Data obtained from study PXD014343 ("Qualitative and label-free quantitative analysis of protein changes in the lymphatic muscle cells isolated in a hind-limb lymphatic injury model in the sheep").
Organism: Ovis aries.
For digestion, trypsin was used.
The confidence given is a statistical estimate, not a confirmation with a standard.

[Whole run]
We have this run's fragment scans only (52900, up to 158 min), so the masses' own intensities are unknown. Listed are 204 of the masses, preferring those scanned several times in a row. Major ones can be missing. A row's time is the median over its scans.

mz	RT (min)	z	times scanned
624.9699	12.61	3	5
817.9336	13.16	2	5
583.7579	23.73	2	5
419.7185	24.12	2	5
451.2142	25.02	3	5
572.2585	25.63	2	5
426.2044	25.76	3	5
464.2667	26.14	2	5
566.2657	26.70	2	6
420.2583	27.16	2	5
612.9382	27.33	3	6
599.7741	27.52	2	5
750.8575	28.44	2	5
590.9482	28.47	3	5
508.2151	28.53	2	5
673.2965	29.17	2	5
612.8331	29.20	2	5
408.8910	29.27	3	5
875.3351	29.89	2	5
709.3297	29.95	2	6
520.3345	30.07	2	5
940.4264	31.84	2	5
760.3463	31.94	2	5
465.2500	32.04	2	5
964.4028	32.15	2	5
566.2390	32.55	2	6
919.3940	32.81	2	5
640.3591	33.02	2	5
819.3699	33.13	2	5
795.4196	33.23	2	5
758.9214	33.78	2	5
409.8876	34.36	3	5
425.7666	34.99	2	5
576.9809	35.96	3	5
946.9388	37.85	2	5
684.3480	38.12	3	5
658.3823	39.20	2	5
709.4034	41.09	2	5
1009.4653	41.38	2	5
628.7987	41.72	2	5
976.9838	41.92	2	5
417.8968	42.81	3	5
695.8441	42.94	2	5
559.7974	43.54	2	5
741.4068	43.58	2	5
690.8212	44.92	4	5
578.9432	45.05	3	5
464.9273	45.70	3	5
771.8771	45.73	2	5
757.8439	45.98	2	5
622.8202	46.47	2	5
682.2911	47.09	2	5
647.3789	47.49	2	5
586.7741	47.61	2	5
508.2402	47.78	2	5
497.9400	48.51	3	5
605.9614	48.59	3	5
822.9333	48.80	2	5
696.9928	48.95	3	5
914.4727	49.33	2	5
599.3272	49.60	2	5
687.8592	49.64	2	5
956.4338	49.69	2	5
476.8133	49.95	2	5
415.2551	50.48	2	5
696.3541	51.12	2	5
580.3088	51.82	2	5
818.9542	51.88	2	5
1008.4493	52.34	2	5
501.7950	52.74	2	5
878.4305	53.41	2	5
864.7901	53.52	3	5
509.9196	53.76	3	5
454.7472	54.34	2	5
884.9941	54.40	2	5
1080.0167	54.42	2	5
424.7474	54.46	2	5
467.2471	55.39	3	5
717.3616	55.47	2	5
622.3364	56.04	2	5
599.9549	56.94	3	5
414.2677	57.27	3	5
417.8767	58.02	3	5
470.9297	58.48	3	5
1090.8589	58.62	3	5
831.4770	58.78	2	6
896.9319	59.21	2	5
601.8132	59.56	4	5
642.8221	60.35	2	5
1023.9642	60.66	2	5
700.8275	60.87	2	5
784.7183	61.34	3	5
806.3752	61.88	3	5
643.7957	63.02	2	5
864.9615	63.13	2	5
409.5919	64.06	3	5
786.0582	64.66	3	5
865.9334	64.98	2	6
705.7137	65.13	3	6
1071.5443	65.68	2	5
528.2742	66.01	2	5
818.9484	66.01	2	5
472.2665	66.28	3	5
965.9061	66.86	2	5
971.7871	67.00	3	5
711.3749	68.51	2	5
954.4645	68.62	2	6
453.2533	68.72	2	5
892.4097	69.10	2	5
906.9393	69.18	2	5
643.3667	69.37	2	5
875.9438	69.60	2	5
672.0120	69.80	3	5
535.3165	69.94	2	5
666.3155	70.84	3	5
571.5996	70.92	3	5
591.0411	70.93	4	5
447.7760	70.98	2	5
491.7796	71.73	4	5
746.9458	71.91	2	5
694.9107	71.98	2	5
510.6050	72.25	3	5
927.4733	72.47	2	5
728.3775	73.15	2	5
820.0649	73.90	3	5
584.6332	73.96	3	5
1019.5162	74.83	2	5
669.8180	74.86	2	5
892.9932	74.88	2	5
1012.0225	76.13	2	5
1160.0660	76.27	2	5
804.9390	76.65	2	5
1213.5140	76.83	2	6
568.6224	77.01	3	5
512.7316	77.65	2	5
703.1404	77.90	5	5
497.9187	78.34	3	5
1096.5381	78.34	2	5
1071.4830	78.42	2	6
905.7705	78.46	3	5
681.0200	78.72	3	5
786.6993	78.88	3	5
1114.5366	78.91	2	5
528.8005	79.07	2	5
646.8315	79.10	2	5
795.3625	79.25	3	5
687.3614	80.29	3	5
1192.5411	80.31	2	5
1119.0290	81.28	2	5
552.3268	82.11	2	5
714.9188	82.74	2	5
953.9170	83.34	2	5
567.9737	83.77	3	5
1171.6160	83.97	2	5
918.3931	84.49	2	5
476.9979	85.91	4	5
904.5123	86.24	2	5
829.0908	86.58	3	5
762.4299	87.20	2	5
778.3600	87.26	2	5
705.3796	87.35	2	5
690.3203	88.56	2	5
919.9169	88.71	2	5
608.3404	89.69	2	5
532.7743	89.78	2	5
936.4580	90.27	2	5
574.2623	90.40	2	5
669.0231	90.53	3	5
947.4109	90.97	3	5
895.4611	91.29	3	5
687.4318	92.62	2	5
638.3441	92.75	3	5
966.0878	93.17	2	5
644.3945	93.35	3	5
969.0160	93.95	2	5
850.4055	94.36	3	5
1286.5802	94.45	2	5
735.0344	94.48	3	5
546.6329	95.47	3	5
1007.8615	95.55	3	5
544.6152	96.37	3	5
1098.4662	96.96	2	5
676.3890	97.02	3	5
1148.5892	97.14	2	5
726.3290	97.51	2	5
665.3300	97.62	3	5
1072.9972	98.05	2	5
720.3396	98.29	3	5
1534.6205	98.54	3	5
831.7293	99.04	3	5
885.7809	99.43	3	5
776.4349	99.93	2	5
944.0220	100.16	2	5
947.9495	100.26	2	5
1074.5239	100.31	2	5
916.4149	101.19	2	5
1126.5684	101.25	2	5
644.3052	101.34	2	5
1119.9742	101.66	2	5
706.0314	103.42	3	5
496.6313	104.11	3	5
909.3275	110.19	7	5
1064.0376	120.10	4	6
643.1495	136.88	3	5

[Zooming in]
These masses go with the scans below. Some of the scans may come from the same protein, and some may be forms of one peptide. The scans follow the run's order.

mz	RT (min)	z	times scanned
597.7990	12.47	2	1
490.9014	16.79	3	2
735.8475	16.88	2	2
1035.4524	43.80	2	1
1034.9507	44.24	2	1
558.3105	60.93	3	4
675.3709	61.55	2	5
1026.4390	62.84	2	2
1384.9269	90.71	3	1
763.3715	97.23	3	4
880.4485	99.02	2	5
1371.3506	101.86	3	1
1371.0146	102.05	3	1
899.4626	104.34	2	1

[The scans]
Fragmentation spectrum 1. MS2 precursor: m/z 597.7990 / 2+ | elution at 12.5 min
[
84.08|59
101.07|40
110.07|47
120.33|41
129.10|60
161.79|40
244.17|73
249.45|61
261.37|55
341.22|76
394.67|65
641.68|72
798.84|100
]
Annotation:
244.17  y2
341.22  y3
129.10  a2
84.08  imm(K-NH3)
101.07  imm(Q)
110.07  imm(H)
Best candidate: VGQGYPHDPPK, probability 0.40

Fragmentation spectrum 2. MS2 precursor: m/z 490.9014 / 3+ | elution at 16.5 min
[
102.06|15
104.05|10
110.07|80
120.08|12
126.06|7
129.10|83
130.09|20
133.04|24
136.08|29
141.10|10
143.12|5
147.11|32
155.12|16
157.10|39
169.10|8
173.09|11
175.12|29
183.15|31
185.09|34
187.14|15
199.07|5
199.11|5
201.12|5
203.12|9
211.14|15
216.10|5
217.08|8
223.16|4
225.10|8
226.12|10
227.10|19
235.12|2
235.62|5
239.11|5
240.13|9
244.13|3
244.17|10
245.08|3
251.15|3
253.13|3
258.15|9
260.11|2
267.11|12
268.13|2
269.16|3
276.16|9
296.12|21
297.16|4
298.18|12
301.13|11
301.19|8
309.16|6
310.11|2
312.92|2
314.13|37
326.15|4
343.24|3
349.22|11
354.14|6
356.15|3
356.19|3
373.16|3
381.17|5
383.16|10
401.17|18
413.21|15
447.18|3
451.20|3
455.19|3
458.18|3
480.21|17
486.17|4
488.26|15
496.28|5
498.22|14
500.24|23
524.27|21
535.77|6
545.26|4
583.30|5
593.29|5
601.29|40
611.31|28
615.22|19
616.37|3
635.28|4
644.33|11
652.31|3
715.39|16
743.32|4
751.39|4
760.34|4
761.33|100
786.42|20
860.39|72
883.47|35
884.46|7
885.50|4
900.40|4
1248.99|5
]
Annotation:
147.11  y1
276.16  y2
413.21  y3
500.24  y4
601.29  y5
761.33  y6
381.17  y6^2+
860.39  y7
535.77  y9^2+
185.09  b2
314.13  b3
401.17  b4
498.22  b5
611.31  b6
129.10  y1-H2O
130.09  y1-NH3
258.15  y2-H2O
743.32  y6-H2O
296.12  b3-H2O
383.16  b4-H2O
480.21  b5-H2O
593.29  b6-H2O
157.10  a2
583.30  a6
183.15  internal-PI-CO
199.07  internal-ES-H2O
199.11  internal-PE-CO
211.14  internal-PI
217.08  internal-ES
225.10  internal-SH
227.10  internal-PE
239.11  internal-HE-CO
260.11  internal-VC[Carbamidomethyl]
267.11  internal-HE
298.18  internal-SPI
326.15  internal-TSH
354.14  internal-SHE
524.27  internal-PESPI
102.06  imm(E)
110.07  imm(H)
133.04  imm(C(cam))
Best candidate: SPESPIVC[Carbamidomethyl]TSHEK, probability 0.98

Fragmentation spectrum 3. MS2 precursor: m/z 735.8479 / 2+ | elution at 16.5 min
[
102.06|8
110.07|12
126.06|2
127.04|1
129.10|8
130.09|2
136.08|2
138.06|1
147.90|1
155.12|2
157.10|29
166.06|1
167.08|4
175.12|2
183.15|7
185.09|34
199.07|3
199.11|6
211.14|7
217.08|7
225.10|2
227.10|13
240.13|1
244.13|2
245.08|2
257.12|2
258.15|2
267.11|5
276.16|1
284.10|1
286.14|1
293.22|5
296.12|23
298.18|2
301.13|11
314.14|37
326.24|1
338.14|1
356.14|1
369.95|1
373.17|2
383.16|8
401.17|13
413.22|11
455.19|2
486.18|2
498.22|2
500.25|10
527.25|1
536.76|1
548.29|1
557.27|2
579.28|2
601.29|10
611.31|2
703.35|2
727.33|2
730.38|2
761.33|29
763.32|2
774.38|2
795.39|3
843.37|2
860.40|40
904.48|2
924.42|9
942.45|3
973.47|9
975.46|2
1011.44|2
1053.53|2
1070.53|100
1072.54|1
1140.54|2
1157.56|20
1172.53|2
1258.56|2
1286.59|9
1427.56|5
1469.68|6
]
Same neutral mass as scan 2, at another charge and at about the same time. Recurring here: scan 2's b5, b6, y2, y3, y4, y5, y6 and y7.
Annotation:
276.16  y2
413.22  y3
500.25  y4
601.29  y5
761.33  y6
860.40  y7
973.47  y8
1070.53  y9
1157.56  y10
579.28  y10^2+
1286.59  y11
185.09  b2
314.14  b3
401.17  b4
498.22  b5
611.31  b6
129.10  y1-H2O
130.09  y1-NH3
258.15  y2-H2O
843.37  y7-NH3
527.25  y9-NH3^2+
1140.54  y10-NH3
167.08  b2-H2O
296.12  b3-H2O
383.16  b4-H2O
157.10  a2
286.14  a3
373.17  a4
727.33  p-NH3^2+
183.15  internal-PI-CO
199.07  internal-ES-H2O
199.11  internal-PE-CO
211.14  internal-PI
217.08  internal-ES
225.10  internal-SH
227.10  internal-PE
267.11  internal-HE
298.18  internal-SPI
455.19  internal-TSHE
486.18  internal-C[Carbamidomethyl]TSH
102.06  imm(E)
110.07  imm(H)
Best candidate: SPESPIVC[Carbamidomethyl]TSHEK, probability 0.99

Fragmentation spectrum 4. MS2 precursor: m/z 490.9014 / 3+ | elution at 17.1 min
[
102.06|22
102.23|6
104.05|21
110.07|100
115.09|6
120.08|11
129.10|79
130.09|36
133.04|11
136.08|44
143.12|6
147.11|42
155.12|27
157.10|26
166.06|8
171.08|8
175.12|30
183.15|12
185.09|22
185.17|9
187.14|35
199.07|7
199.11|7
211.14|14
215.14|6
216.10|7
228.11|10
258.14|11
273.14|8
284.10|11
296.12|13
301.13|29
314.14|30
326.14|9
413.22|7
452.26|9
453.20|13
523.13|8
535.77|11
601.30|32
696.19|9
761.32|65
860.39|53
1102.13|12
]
Same precursor as scan 2. Shared peaks include that scan's b2, b3, y1, y3, y5, y6, y7 and y9^2+.
Annotation:
147.11  y1
413.22  y3
601.30  y5
761.32  y6
860.39  y7
535.77  y9^2+
185.09  b2
314.14  b3
129.10  y1-H2O
130.09  y1-NH3
258.14  y2-H2O
296.12  b3-H2O
157.10  a2
183.15  internal-PI-CO
211.14  internal-PI
326.14  internal-TSH
102.06  imm(E)
110.07  imm(H)
133.04  imm(C(cam))
Best candidate: SPESPIVC[Carbamidomethyl]TSHEK, probability 0.99

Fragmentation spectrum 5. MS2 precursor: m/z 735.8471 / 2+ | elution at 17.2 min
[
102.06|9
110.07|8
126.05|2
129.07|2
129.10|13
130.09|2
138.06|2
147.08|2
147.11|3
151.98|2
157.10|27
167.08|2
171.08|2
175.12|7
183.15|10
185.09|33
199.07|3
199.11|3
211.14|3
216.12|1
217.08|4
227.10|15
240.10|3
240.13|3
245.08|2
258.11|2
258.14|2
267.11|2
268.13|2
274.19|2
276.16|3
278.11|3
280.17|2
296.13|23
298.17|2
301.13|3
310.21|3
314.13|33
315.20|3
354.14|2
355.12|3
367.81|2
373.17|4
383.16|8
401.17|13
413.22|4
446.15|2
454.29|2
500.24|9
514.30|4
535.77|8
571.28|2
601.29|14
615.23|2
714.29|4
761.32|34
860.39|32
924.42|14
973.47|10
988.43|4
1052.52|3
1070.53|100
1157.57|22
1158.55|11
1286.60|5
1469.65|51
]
Same precursor as scan 3. Shared peaks include that scan's y4, y5, y6, y7, y8, y9, y10 and y11.
Annotation:
147.11  y1
276.16  y2
413.22  y3
500.24  y4
601.29  y5
761.32  y6
860.39  y7
973.47  y8
1070.53  y9
535.77  y9^2+
1157.57  y10
1286.60  y11
185.09  b2
314.13  b3
401.17  b4
129.10  y1-H2O
130.09  y1-NH3
258.14  y2-H2O
1052.52  y9-H2O
167.08  b2-H2O
296.13  b3-H2O
383.16  b4-H2O
157.10  a2
373.17  a4
183.15  internal-PI-CO
199.07  internal-ES-H2O
199.11  internal-PE-CO
211.14  internal-PI
217.08  internal-ES
227.10  internal-PE
310.21  internal-PIV
354.14  internal-SHE
102.06  imm(E)
110.07  imm(H)
Best candidate: SPESPIVC[Carbamidomethyl]TSHEK, probability 0.99

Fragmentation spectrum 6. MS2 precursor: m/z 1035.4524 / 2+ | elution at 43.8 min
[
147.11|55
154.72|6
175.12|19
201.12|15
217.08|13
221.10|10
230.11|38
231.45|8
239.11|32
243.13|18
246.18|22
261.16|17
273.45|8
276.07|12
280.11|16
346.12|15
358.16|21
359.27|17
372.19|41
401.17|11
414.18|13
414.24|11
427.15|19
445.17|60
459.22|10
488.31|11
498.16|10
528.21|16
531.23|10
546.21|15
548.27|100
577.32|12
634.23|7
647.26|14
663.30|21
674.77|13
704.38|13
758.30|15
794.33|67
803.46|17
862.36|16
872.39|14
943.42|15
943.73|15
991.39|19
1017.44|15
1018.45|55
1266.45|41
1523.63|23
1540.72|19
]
Annotation:
147.11  y1
246.18  y2
359.27  y3
488.31  y4
704.38  y6
803.46  y7
445.17  b3
546.21  b4
647.26  b5
862.36  b7
991.39  b8
1266.45  b10
872.39  y15-H2O^2+
427.15  b3-H2O
528.21  b4-H2O
280.11  a2
346.12  internal-TDE
358.16  internal-DEI
Best candidate: C[Carbamidomethyl]FHTTNTEC[Carbamidomethyl]DVTDEIVK picked at isotope +1, probability 0.99

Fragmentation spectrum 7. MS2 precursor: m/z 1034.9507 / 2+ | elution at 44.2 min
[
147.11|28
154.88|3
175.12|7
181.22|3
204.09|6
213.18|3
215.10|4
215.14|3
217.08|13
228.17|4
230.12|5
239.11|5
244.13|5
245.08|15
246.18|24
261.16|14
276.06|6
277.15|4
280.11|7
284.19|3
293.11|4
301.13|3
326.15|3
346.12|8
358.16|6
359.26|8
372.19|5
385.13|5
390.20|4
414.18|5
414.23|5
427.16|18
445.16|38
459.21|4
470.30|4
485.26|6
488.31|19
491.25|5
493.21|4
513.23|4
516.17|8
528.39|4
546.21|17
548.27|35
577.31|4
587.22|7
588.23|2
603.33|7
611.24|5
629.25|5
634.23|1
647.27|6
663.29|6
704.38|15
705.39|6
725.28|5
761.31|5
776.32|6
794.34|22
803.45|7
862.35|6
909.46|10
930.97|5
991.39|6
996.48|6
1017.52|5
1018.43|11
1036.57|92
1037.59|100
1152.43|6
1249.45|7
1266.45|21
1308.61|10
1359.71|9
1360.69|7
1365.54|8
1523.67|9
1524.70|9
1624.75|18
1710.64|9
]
Annotation:
147.11  y1
246.18  y2
359.26  y3
488.31  y4
603.33  y5
704.38  y6
803.45  y7
1308.61  y11
1523.67  y13
1624.75  y14
445.16  b3
546.21  b4
647.27  b5
761.31  b6
862.35  b7
991.39  b8
1266.45  b10
1365.54  b11
1710.64  b14
228.17  y2-H2O
470.30  y4-H2O
427.16  b3-H2O
629.25  b5-H2O
1249.45  b10-NH3
725.28  b12-NH3^2+
280.11  a2
346.12  internal-TDE
358.16  internal-DEI
459.21  internal-TDEI
Best candidate: C[Carbamidomethyl]FHTTNTEC[Carbamidomethyl]DVTDEIVK, probability 0.99

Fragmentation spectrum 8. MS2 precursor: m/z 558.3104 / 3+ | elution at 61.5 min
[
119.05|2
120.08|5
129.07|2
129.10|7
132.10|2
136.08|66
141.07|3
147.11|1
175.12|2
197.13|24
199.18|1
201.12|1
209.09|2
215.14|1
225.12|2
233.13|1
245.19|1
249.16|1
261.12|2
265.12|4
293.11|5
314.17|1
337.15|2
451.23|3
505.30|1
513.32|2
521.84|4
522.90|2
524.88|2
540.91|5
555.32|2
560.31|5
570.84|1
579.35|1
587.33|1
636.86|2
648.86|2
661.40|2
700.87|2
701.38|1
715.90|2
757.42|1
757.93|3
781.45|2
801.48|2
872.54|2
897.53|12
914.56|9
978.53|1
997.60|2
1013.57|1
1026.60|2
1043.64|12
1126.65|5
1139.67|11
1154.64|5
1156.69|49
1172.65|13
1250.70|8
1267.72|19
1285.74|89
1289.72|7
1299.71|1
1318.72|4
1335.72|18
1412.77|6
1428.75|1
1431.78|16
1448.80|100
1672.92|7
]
Annotation:
147.11  y1
1043.64  y9
1172.65  y10
1285.74  y11
1448.80  y12
781.45  y13^2+
225.12  b2
1126.65  b9
129.10  y1-H2O
1026.60  y9-NH3
1154.64  y10-H2O
1267.72  y11-H2O
1431.78  y12-NH3
715.90  y12-H2O^2+
555.32  b9-NH3^2+
197.13  a2
1672.92  p
136.08  imm(Y)
Best candidate: [Gln->pyro-Glu]-QLYLERVLKGDVEK, probability 0.55

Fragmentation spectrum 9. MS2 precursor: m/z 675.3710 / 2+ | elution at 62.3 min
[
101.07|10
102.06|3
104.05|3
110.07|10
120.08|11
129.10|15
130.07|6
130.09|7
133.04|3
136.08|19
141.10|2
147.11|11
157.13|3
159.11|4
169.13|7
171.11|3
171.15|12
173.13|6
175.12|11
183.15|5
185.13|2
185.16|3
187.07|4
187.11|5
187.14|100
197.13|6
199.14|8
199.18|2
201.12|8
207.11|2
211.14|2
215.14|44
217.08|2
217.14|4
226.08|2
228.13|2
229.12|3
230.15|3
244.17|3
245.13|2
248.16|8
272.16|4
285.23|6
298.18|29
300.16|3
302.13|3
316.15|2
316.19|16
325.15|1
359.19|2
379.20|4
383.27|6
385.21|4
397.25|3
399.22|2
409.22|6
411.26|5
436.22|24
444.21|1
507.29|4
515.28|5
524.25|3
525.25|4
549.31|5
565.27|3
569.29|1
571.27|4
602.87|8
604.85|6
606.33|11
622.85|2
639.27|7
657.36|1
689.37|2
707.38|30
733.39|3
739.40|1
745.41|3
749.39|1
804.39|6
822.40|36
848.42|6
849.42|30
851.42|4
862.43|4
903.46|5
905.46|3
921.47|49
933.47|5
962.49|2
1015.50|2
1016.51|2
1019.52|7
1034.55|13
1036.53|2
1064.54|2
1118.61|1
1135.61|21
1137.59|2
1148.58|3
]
Annotation:
147.11  y1
248.16  y2
379.20  y3
436.22  y4
549.31  y5
606.33  y6
707.38  y7
822.40  y8
921.47  y9
1034.55  y10
1135.61  y11
215.14  b2
316.19  b3
129.10  y1-H2O
130.09  y1-NH3
230.15  y2-H2O
689.37  y7-H2O
804.39  y8-H2O
903.46  y9-H2O
197.13  b2-H2O
298.18  b3-H2O
411.26  b4-H2O
187.14  a2
171.11  internal-GI
217.08  internal-DT
228.13  internal-GIG
272.16  internal-TGI
316.15  internal-VDT
104.05  imm(M)
Best candidate: TLTLVDTGIGMTK, probability 0.50; alternatively TLTIVDTGIGMTK, probability 0.50

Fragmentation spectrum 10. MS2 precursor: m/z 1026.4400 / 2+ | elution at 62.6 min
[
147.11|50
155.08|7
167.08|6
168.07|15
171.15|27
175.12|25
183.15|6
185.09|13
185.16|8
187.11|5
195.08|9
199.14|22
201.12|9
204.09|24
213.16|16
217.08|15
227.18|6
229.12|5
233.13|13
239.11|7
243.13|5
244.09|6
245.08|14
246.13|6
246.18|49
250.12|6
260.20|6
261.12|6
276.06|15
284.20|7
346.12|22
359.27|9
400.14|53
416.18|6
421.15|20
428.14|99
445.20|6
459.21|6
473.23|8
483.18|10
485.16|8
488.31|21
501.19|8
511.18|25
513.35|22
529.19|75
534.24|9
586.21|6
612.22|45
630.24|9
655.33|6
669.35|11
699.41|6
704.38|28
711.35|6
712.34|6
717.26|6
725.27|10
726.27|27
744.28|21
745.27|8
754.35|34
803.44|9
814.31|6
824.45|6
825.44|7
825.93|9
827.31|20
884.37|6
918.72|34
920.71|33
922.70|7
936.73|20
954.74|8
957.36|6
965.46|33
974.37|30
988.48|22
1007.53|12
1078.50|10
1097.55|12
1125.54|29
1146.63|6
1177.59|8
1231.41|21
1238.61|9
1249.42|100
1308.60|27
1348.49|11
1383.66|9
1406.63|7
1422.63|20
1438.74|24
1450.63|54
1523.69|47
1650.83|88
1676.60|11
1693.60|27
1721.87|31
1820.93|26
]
Against scan 7, this peptide measures about 17.02 Da lighter. Shared peaks include that scan's y1, y2, y3, y4, y6, y7, y11 and y13. Moved by the same mass: that scan's b3 to 428.14, b4 to 529.19, b5 to 630.24, b6 to 744.28, b8 to 974.37.
Annotation:
147.11  y1
246.18  y2
359.27  y3
488.31  y4
704.38  y6
803.44  y7
1078.50  y9
1308.60  y11
1422.63  y12
1523.69  y13
428.14  b3
529.19  b4
630.24  b5
744.28  b6
974.37  b8
1249.42  b10
1348.49  b11
725.27  b12^2+
1693.60  b14
511.18  b4-H2O
612.22  b5-H2O
726.27  b6-H2O
827.31  b7-H2O
1231.41  b10-H2O
1676.60  b14-NH3
400.14  a3
501.19  a4
185.16  internal-IV-CO
201.12  internal-VT
213.16  internal-IV
217.08  internal-TD
239.11  internal-HT
243.13  internal-EI
245.08  internal-DE
276.06  internal-C[Carbamidomethyl]D
346.12  internal-TDE
459.21  internal-TDEI
Best candidate: C[Pyro-carbamidomethyl]FHTTNTEC[Carbamidomethyl]DVTDEIVK, probability 0.70

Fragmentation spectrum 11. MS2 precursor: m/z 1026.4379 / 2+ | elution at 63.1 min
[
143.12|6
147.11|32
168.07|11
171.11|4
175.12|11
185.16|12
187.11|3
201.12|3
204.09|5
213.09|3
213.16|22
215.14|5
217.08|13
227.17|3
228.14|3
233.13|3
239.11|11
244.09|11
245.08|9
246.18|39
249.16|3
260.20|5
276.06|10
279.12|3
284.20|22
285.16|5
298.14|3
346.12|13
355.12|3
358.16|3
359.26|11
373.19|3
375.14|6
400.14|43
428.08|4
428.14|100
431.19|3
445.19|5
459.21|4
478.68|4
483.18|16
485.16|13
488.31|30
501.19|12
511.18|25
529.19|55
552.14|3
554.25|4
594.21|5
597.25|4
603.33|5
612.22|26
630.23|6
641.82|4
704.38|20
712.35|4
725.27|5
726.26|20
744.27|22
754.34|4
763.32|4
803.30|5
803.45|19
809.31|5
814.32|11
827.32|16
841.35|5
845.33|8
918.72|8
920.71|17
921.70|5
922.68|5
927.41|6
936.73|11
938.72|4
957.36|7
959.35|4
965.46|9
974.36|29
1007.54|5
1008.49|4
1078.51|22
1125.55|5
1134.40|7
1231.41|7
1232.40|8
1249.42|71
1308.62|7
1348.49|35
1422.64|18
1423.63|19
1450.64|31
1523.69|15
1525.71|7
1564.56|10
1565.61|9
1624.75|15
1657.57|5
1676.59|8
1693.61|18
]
Compared with scan 7, this peptide measures about 17.03 Da lighter. Recurring here: that scan's y3, y4, y5, y6, y7, y11, y13 and y14. Shifted by that mass: that scan's b3 to 428.14, b4 to 529.19, b5 to 630.23, b6 to 744.27, b7 to 845.33.
Annotation:
147.11  y1
246.18  y2
359.26  y3
488.31  y4
603.33  y5
704.38  y6
803.45  y7
1078.51  y9
1308.62  y11
1422.64  y12
1523.69  y13
1624.75  y14
428.14  b3
529.19  b4
630.23  b5
744.27  b6
845.33  b7
974.36  b8
1134.40  b9
1249.42  b10
1348.49  b11
725.27  b12^2+
1564.56  b13
1693.61  b14
511.18  b4-H2O
612.22  b5-H2O
726.26  b6-H2O
827.32  b7-H2O
478.68  b8-H2O^2+
1231.41  b10-H2O
1232.40  b10-NH3
1676.59  b14-NH3
400.14  a3
501.19  a4
185.16  internal-IV-CO
201.12  internal-VT
213.16  internal-IV
217.08  internal-TD
239.11  internal-HT
245.08  internal-DE
276.06  internal-C[Carbamidomethyl]D
346.12  internal-TDE
358.16  internal-DEI
445.19  internal-VTDE
459.21  internal-TDEI
1423.63  y12 13C
Best candidate: C[Pyro-carbamidomethyl]FHTTNTEC[Carbamidomethyl]DVTDEIVK, probability 0.70

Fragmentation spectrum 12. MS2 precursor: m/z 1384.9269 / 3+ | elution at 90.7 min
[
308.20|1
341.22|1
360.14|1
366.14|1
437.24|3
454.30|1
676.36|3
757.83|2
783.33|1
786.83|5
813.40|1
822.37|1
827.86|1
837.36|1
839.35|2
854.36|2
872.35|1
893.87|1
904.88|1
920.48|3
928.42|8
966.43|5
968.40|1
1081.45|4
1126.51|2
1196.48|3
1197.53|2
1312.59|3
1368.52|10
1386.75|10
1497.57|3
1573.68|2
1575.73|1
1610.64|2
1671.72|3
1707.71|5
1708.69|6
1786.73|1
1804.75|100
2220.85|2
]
Annotation:
966.43  y8
1081.45  y9
1196.48  y10
1368.52  y12
1497.57  y13
1610.64  y14
1707.71  y15
854.36  y15^2+
1804.75  y16
341.22  b4
454.30  b5
813.40  b8
928.42  b9
1126.51  b11
1312.59  b13
1786.73  y16-H2O
893.87  y16-H2O^2+
308.20  internal-PPL
360.14  internal-TEE
437.24  internal-PPLE
Best candidate: LGLGIDEDDPTADDSSAAVTEEM[Oxidation]PPLEGDDDTSRMEEVD, probability 0.90

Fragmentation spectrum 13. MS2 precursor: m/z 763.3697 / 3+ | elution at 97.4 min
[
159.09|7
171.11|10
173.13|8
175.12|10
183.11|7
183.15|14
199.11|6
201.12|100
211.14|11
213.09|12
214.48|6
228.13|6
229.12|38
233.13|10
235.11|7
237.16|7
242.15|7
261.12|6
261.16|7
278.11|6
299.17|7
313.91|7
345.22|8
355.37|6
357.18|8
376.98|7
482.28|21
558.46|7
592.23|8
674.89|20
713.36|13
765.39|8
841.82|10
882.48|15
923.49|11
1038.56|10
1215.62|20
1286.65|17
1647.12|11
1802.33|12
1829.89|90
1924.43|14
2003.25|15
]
Annotation:
175.12  y1
345.22  y3
882.48  y8
1286.65  y12
1829.89  y16
229.12  b2
233.13  y4-NH3^2+
201.12  a2
171.11  internal-GL
199.11  internal-TP
261.12  internal-PY
159.09  imm(W)
Best candidate: DLETPPYWAAFDTGLEHLGR, probability 0.90

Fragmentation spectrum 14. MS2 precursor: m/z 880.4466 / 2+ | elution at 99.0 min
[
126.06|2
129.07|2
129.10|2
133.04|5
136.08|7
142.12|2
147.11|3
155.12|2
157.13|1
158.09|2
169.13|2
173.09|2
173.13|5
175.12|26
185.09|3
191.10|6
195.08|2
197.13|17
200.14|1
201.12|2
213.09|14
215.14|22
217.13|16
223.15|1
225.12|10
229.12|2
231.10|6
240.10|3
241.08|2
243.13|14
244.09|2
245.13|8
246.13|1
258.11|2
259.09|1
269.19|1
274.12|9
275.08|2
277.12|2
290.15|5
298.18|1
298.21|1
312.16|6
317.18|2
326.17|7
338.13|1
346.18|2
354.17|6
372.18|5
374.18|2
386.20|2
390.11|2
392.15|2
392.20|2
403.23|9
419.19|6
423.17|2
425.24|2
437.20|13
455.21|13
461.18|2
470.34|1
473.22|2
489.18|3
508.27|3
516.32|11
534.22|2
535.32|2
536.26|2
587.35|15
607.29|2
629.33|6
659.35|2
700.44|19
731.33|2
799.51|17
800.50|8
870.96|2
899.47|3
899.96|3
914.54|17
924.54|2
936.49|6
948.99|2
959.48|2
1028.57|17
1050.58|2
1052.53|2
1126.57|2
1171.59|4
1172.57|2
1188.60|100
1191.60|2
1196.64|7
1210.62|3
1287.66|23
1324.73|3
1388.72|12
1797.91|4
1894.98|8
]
Annotation:
175.12  y1
290.15  y2
403.23  y3
516.32  y4
587.35  y5
700.44  y6
799.51  y7
914.54  y8
1028.57  y9
1188.60  y10
1287.66  y11
1388.72  y12
243.13  b2
372.18  b3
473.22  b4
158.09  y1-NH3
386.20  y3-NH3
1171.59  y10-NH3
225.12  b2-H2O
354.17  b3-H2O
455.21  b4-H2O
215.14  a2
173.13  internal-TV-CO
201.12  internal-TV
213.09  internal-ET-H2O
229.12  internal-LD
231.10  internal-ET
275.08  internal-C[Carbamidomethyl]N
298.21  internal-LAL
390.11  internal-C[Carbamidomethyl]ND
489.18  internal-VC[Carbamidomethyl]ND
133.04  imm(C(cam))
Best candidate: ELETVC[Carbamidomethyl]NDVLALLDR, probability 0.99

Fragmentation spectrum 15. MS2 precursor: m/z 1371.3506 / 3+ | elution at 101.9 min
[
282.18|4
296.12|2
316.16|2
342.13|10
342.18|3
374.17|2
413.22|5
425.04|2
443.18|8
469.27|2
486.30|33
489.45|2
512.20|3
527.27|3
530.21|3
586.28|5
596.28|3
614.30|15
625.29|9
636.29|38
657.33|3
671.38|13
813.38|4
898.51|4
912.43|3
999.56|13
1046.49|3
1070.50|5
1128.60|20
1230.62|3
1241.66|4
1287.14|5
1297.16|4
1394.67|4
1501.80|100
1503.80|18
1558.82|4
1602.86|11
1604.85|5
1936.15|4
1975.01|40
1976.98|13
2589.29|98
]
Annotation:
486.30  y4
671.38  y6
898.51  y8
999.56  y9
1128.60  y10
1501.80  y13
1602.86  y14
2589.29  y23
469.27  y4-NH3
282.18  b3-H2O
316.16  internal-PFA
342.13  internal-PED
342.18  internal-PPF
374.17  internal-PEF
413.22  internal-PPFA
443.18  internal-PEDT
530.21  internal-PEDTS
614.30  internal-PPFANS
Best candidate: VLSYPEDTSISTVEPPFANSPEFTPYLETNLGQPTIR picked at isotope +2, probability 0.60

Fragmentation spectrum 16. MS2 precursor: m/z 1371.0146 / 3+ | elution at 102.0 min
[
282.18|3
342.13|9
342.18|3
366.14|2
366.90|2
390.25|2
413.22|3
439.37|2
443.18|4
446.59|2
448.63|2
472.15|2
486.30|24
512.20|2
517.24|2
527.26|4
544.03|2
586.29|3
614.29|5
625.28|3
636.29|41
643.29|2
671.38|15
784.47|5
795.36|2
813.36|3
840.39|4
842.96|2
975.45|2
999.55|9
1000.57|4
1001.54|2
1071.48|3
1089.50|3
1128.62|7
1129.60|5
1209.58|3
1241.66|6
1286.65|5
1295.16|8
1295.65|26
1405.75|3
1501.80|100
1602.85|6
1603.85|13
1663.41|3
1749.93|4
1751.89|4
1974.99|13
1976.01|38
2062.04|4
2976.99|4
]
Annotation:
486.30  y4
671.38  y6
784.47  y7
999.55  y9
1128.62  y10
1241.66  y11
1501.80  y13
1602.85  y14
1749.93  y15
1976.01  y17
1295.16  y23^2+
1286.65  y23-NH3^2+
282.18  b3-H2O
342.13  internal-PED
342.18  internal-PPF
413.22  internal-PPFA
443.18  internal-PEDT
517.24  internal-PFANS
527.26  internal-PPFAN
643.29  internal-PEDTSI
1295.65  y23^2+ 13C
1603.85  y14 13C
Best candidate: VLSYPEDTSISTVEPPFANSPEFTPYLETNLGQPTIR picked at isotope +1, probability 0.85

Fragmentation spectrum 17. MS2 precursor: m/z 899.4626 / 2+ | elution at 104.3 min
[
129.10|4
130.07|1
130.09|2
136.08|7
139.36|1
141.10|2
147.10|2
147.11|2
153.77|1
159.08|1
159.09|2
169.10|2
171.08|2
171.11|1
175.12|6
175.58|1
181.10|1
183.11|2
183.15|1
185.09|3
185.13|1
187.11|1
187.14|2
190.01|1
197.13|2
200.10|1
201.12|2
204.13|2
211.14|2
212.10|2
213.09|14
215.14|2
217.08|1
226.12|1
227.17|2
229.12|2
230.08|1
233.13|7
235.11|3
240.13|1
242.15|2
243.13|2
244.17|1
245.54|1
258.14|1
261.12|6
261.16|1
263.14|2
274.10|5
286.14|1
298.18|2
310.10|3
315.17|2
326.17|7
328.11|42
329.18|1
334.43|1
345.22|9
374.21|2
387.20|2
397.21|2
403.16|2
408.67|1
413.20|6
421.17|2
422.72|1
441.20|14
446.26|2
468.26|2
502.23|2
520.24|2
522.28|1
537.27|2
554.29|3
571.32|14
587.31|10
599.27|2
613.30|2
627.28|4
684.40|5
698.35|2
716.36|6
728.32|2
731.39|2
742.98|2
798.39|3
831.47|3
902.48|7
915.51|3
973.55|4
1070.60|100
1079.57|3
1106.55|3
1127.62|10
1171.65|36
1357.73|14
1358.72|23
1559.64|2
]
Annotation:
175.12  y1
345.22  y3
571.32  y5
684.40  y6
831.47  y7
973.55  y9
1070.60  y10
1171.65  y11
1357.73  y12
213.09  b2
328.11  b3
441.20  b4
627.28  b5
728.32  b6
554.29  y5-NH3
310.10  b3-H2O
185.09  a2
413.20  a4
141.10  internal-PA-CO
169.10  internal-PA
171.11  internal-GL
183.15  internal-IP-CO
201.12  internal-DL-CO
211.14  internal-IP
229.12  internal-DL
240.13  internal-PAA
261.16  internal-FI
326.17  internal-PDL
387.20  internal-PAAF
397.21  internal-IPEG
613.30  internal-PDLWT
159.09  imm(W)
Best candidate: DPDLWTPAAFIPEGLR, probability 0.99

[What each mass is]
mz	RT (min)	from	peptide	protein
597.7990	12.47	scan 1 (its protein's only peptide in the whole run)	VGQGYPHDPPK (only a guess)	UBE2M, if the peptide is right (rests on one peptide)
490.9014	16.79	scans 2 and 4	SPESPIVC[Carbamidomethyl]TSHEK	Coagulation factor III, tissue factor (A0AC11D4Z7)
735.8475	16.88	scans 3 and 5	SPESPIVC[Carbamidomethyl]TSHEK	Coagulation factor III, tissue factor (A0AC11D4Z7)
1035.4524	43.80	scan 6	C[Carbamidomethyl]FHTTNTEC[Carbamidomethyl]DVTDEIVK picked at isotope +1	Coagulation factor III, tissue factor (A0AC11D4Z7)
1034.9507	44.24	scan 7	C[Carbamidomethyl]FHTTNTEC[Carbamidomethyl]DVTDEIVK	Coagulation factor III, tissue factor (A0AC11D4Z7)
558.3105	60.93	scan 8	[Gln->pyro-Glu]-QLYLERVLKGDVEK (uncertain)	ACTR2, if the peptide is right
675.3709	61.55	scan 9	TLTLVDTGIGMTK (I or L uncertain)	HSP90AA1
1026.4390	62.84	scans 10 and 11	C[Pyro-carbamidomethyl]FHTTNTEC[Carbamidomethyl]DVTDEIVK (uncertain)	Coagulation factor III, tissue factor (A0AC11D4Z7), if the peptide is right
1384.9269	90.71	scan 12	LGLGIDEDDPTADDSSAAVTEEM[Oxidation]PPLEGDDDTSRMEEVD	HSP90AA1
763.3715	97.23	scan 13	DLETPPYWAAFDTGLEHLGR	procollagen-proline 3-dioxygenase (A0A836ABL1)
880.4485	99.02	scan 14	ELETVC[Carbamidomethyl]NDVLALLDR	YWHAH
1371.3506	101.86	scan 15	VLSYPEDTSISTVEPPFANSPEFTPYLETNLGQPTIR picked at isotope +2 (uncertain)	Coagulation factor III, tissue factor (A0AC11D4Z7), if the peptide is right
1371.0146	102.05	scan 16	VLSYPEDTSISTVEPPFANSPEFTPYLETNLGQPTIR picked at isotope +1	Coagulation factor III, tissue factor (A0AC11D4Z7)
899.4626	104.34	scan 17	DPDLWTPAAFIPEGLR	procollagen-proline 3-dioxygenase (A0A836ABL1)

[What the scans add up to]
- Scans 2, 3, 4, 5, 6, 7 and 16: 3 peptides of Coagulation factor III, tissue factor (F3, A0AC11D4Z7). These scans cover residues 100-116, 126-162 and 250-262 of its 311 residues. Scans 10, 11 and 15 may belong here too.
- Scans 9 and 12: 2 peptides of Heat shock protein 90 alpha family class A member 1 (HSP90AA1, A0AC11BLB7). These scans cover residues 143-155 and 750-788 of its 788 residues.
- Scans 13 and 17: 2 peptides of procollagen-proline 3-dioxygenase (JEQ12_015019, A0A836ABL1). These scans cover residues 202-221 and 395-410 of its 995 residues.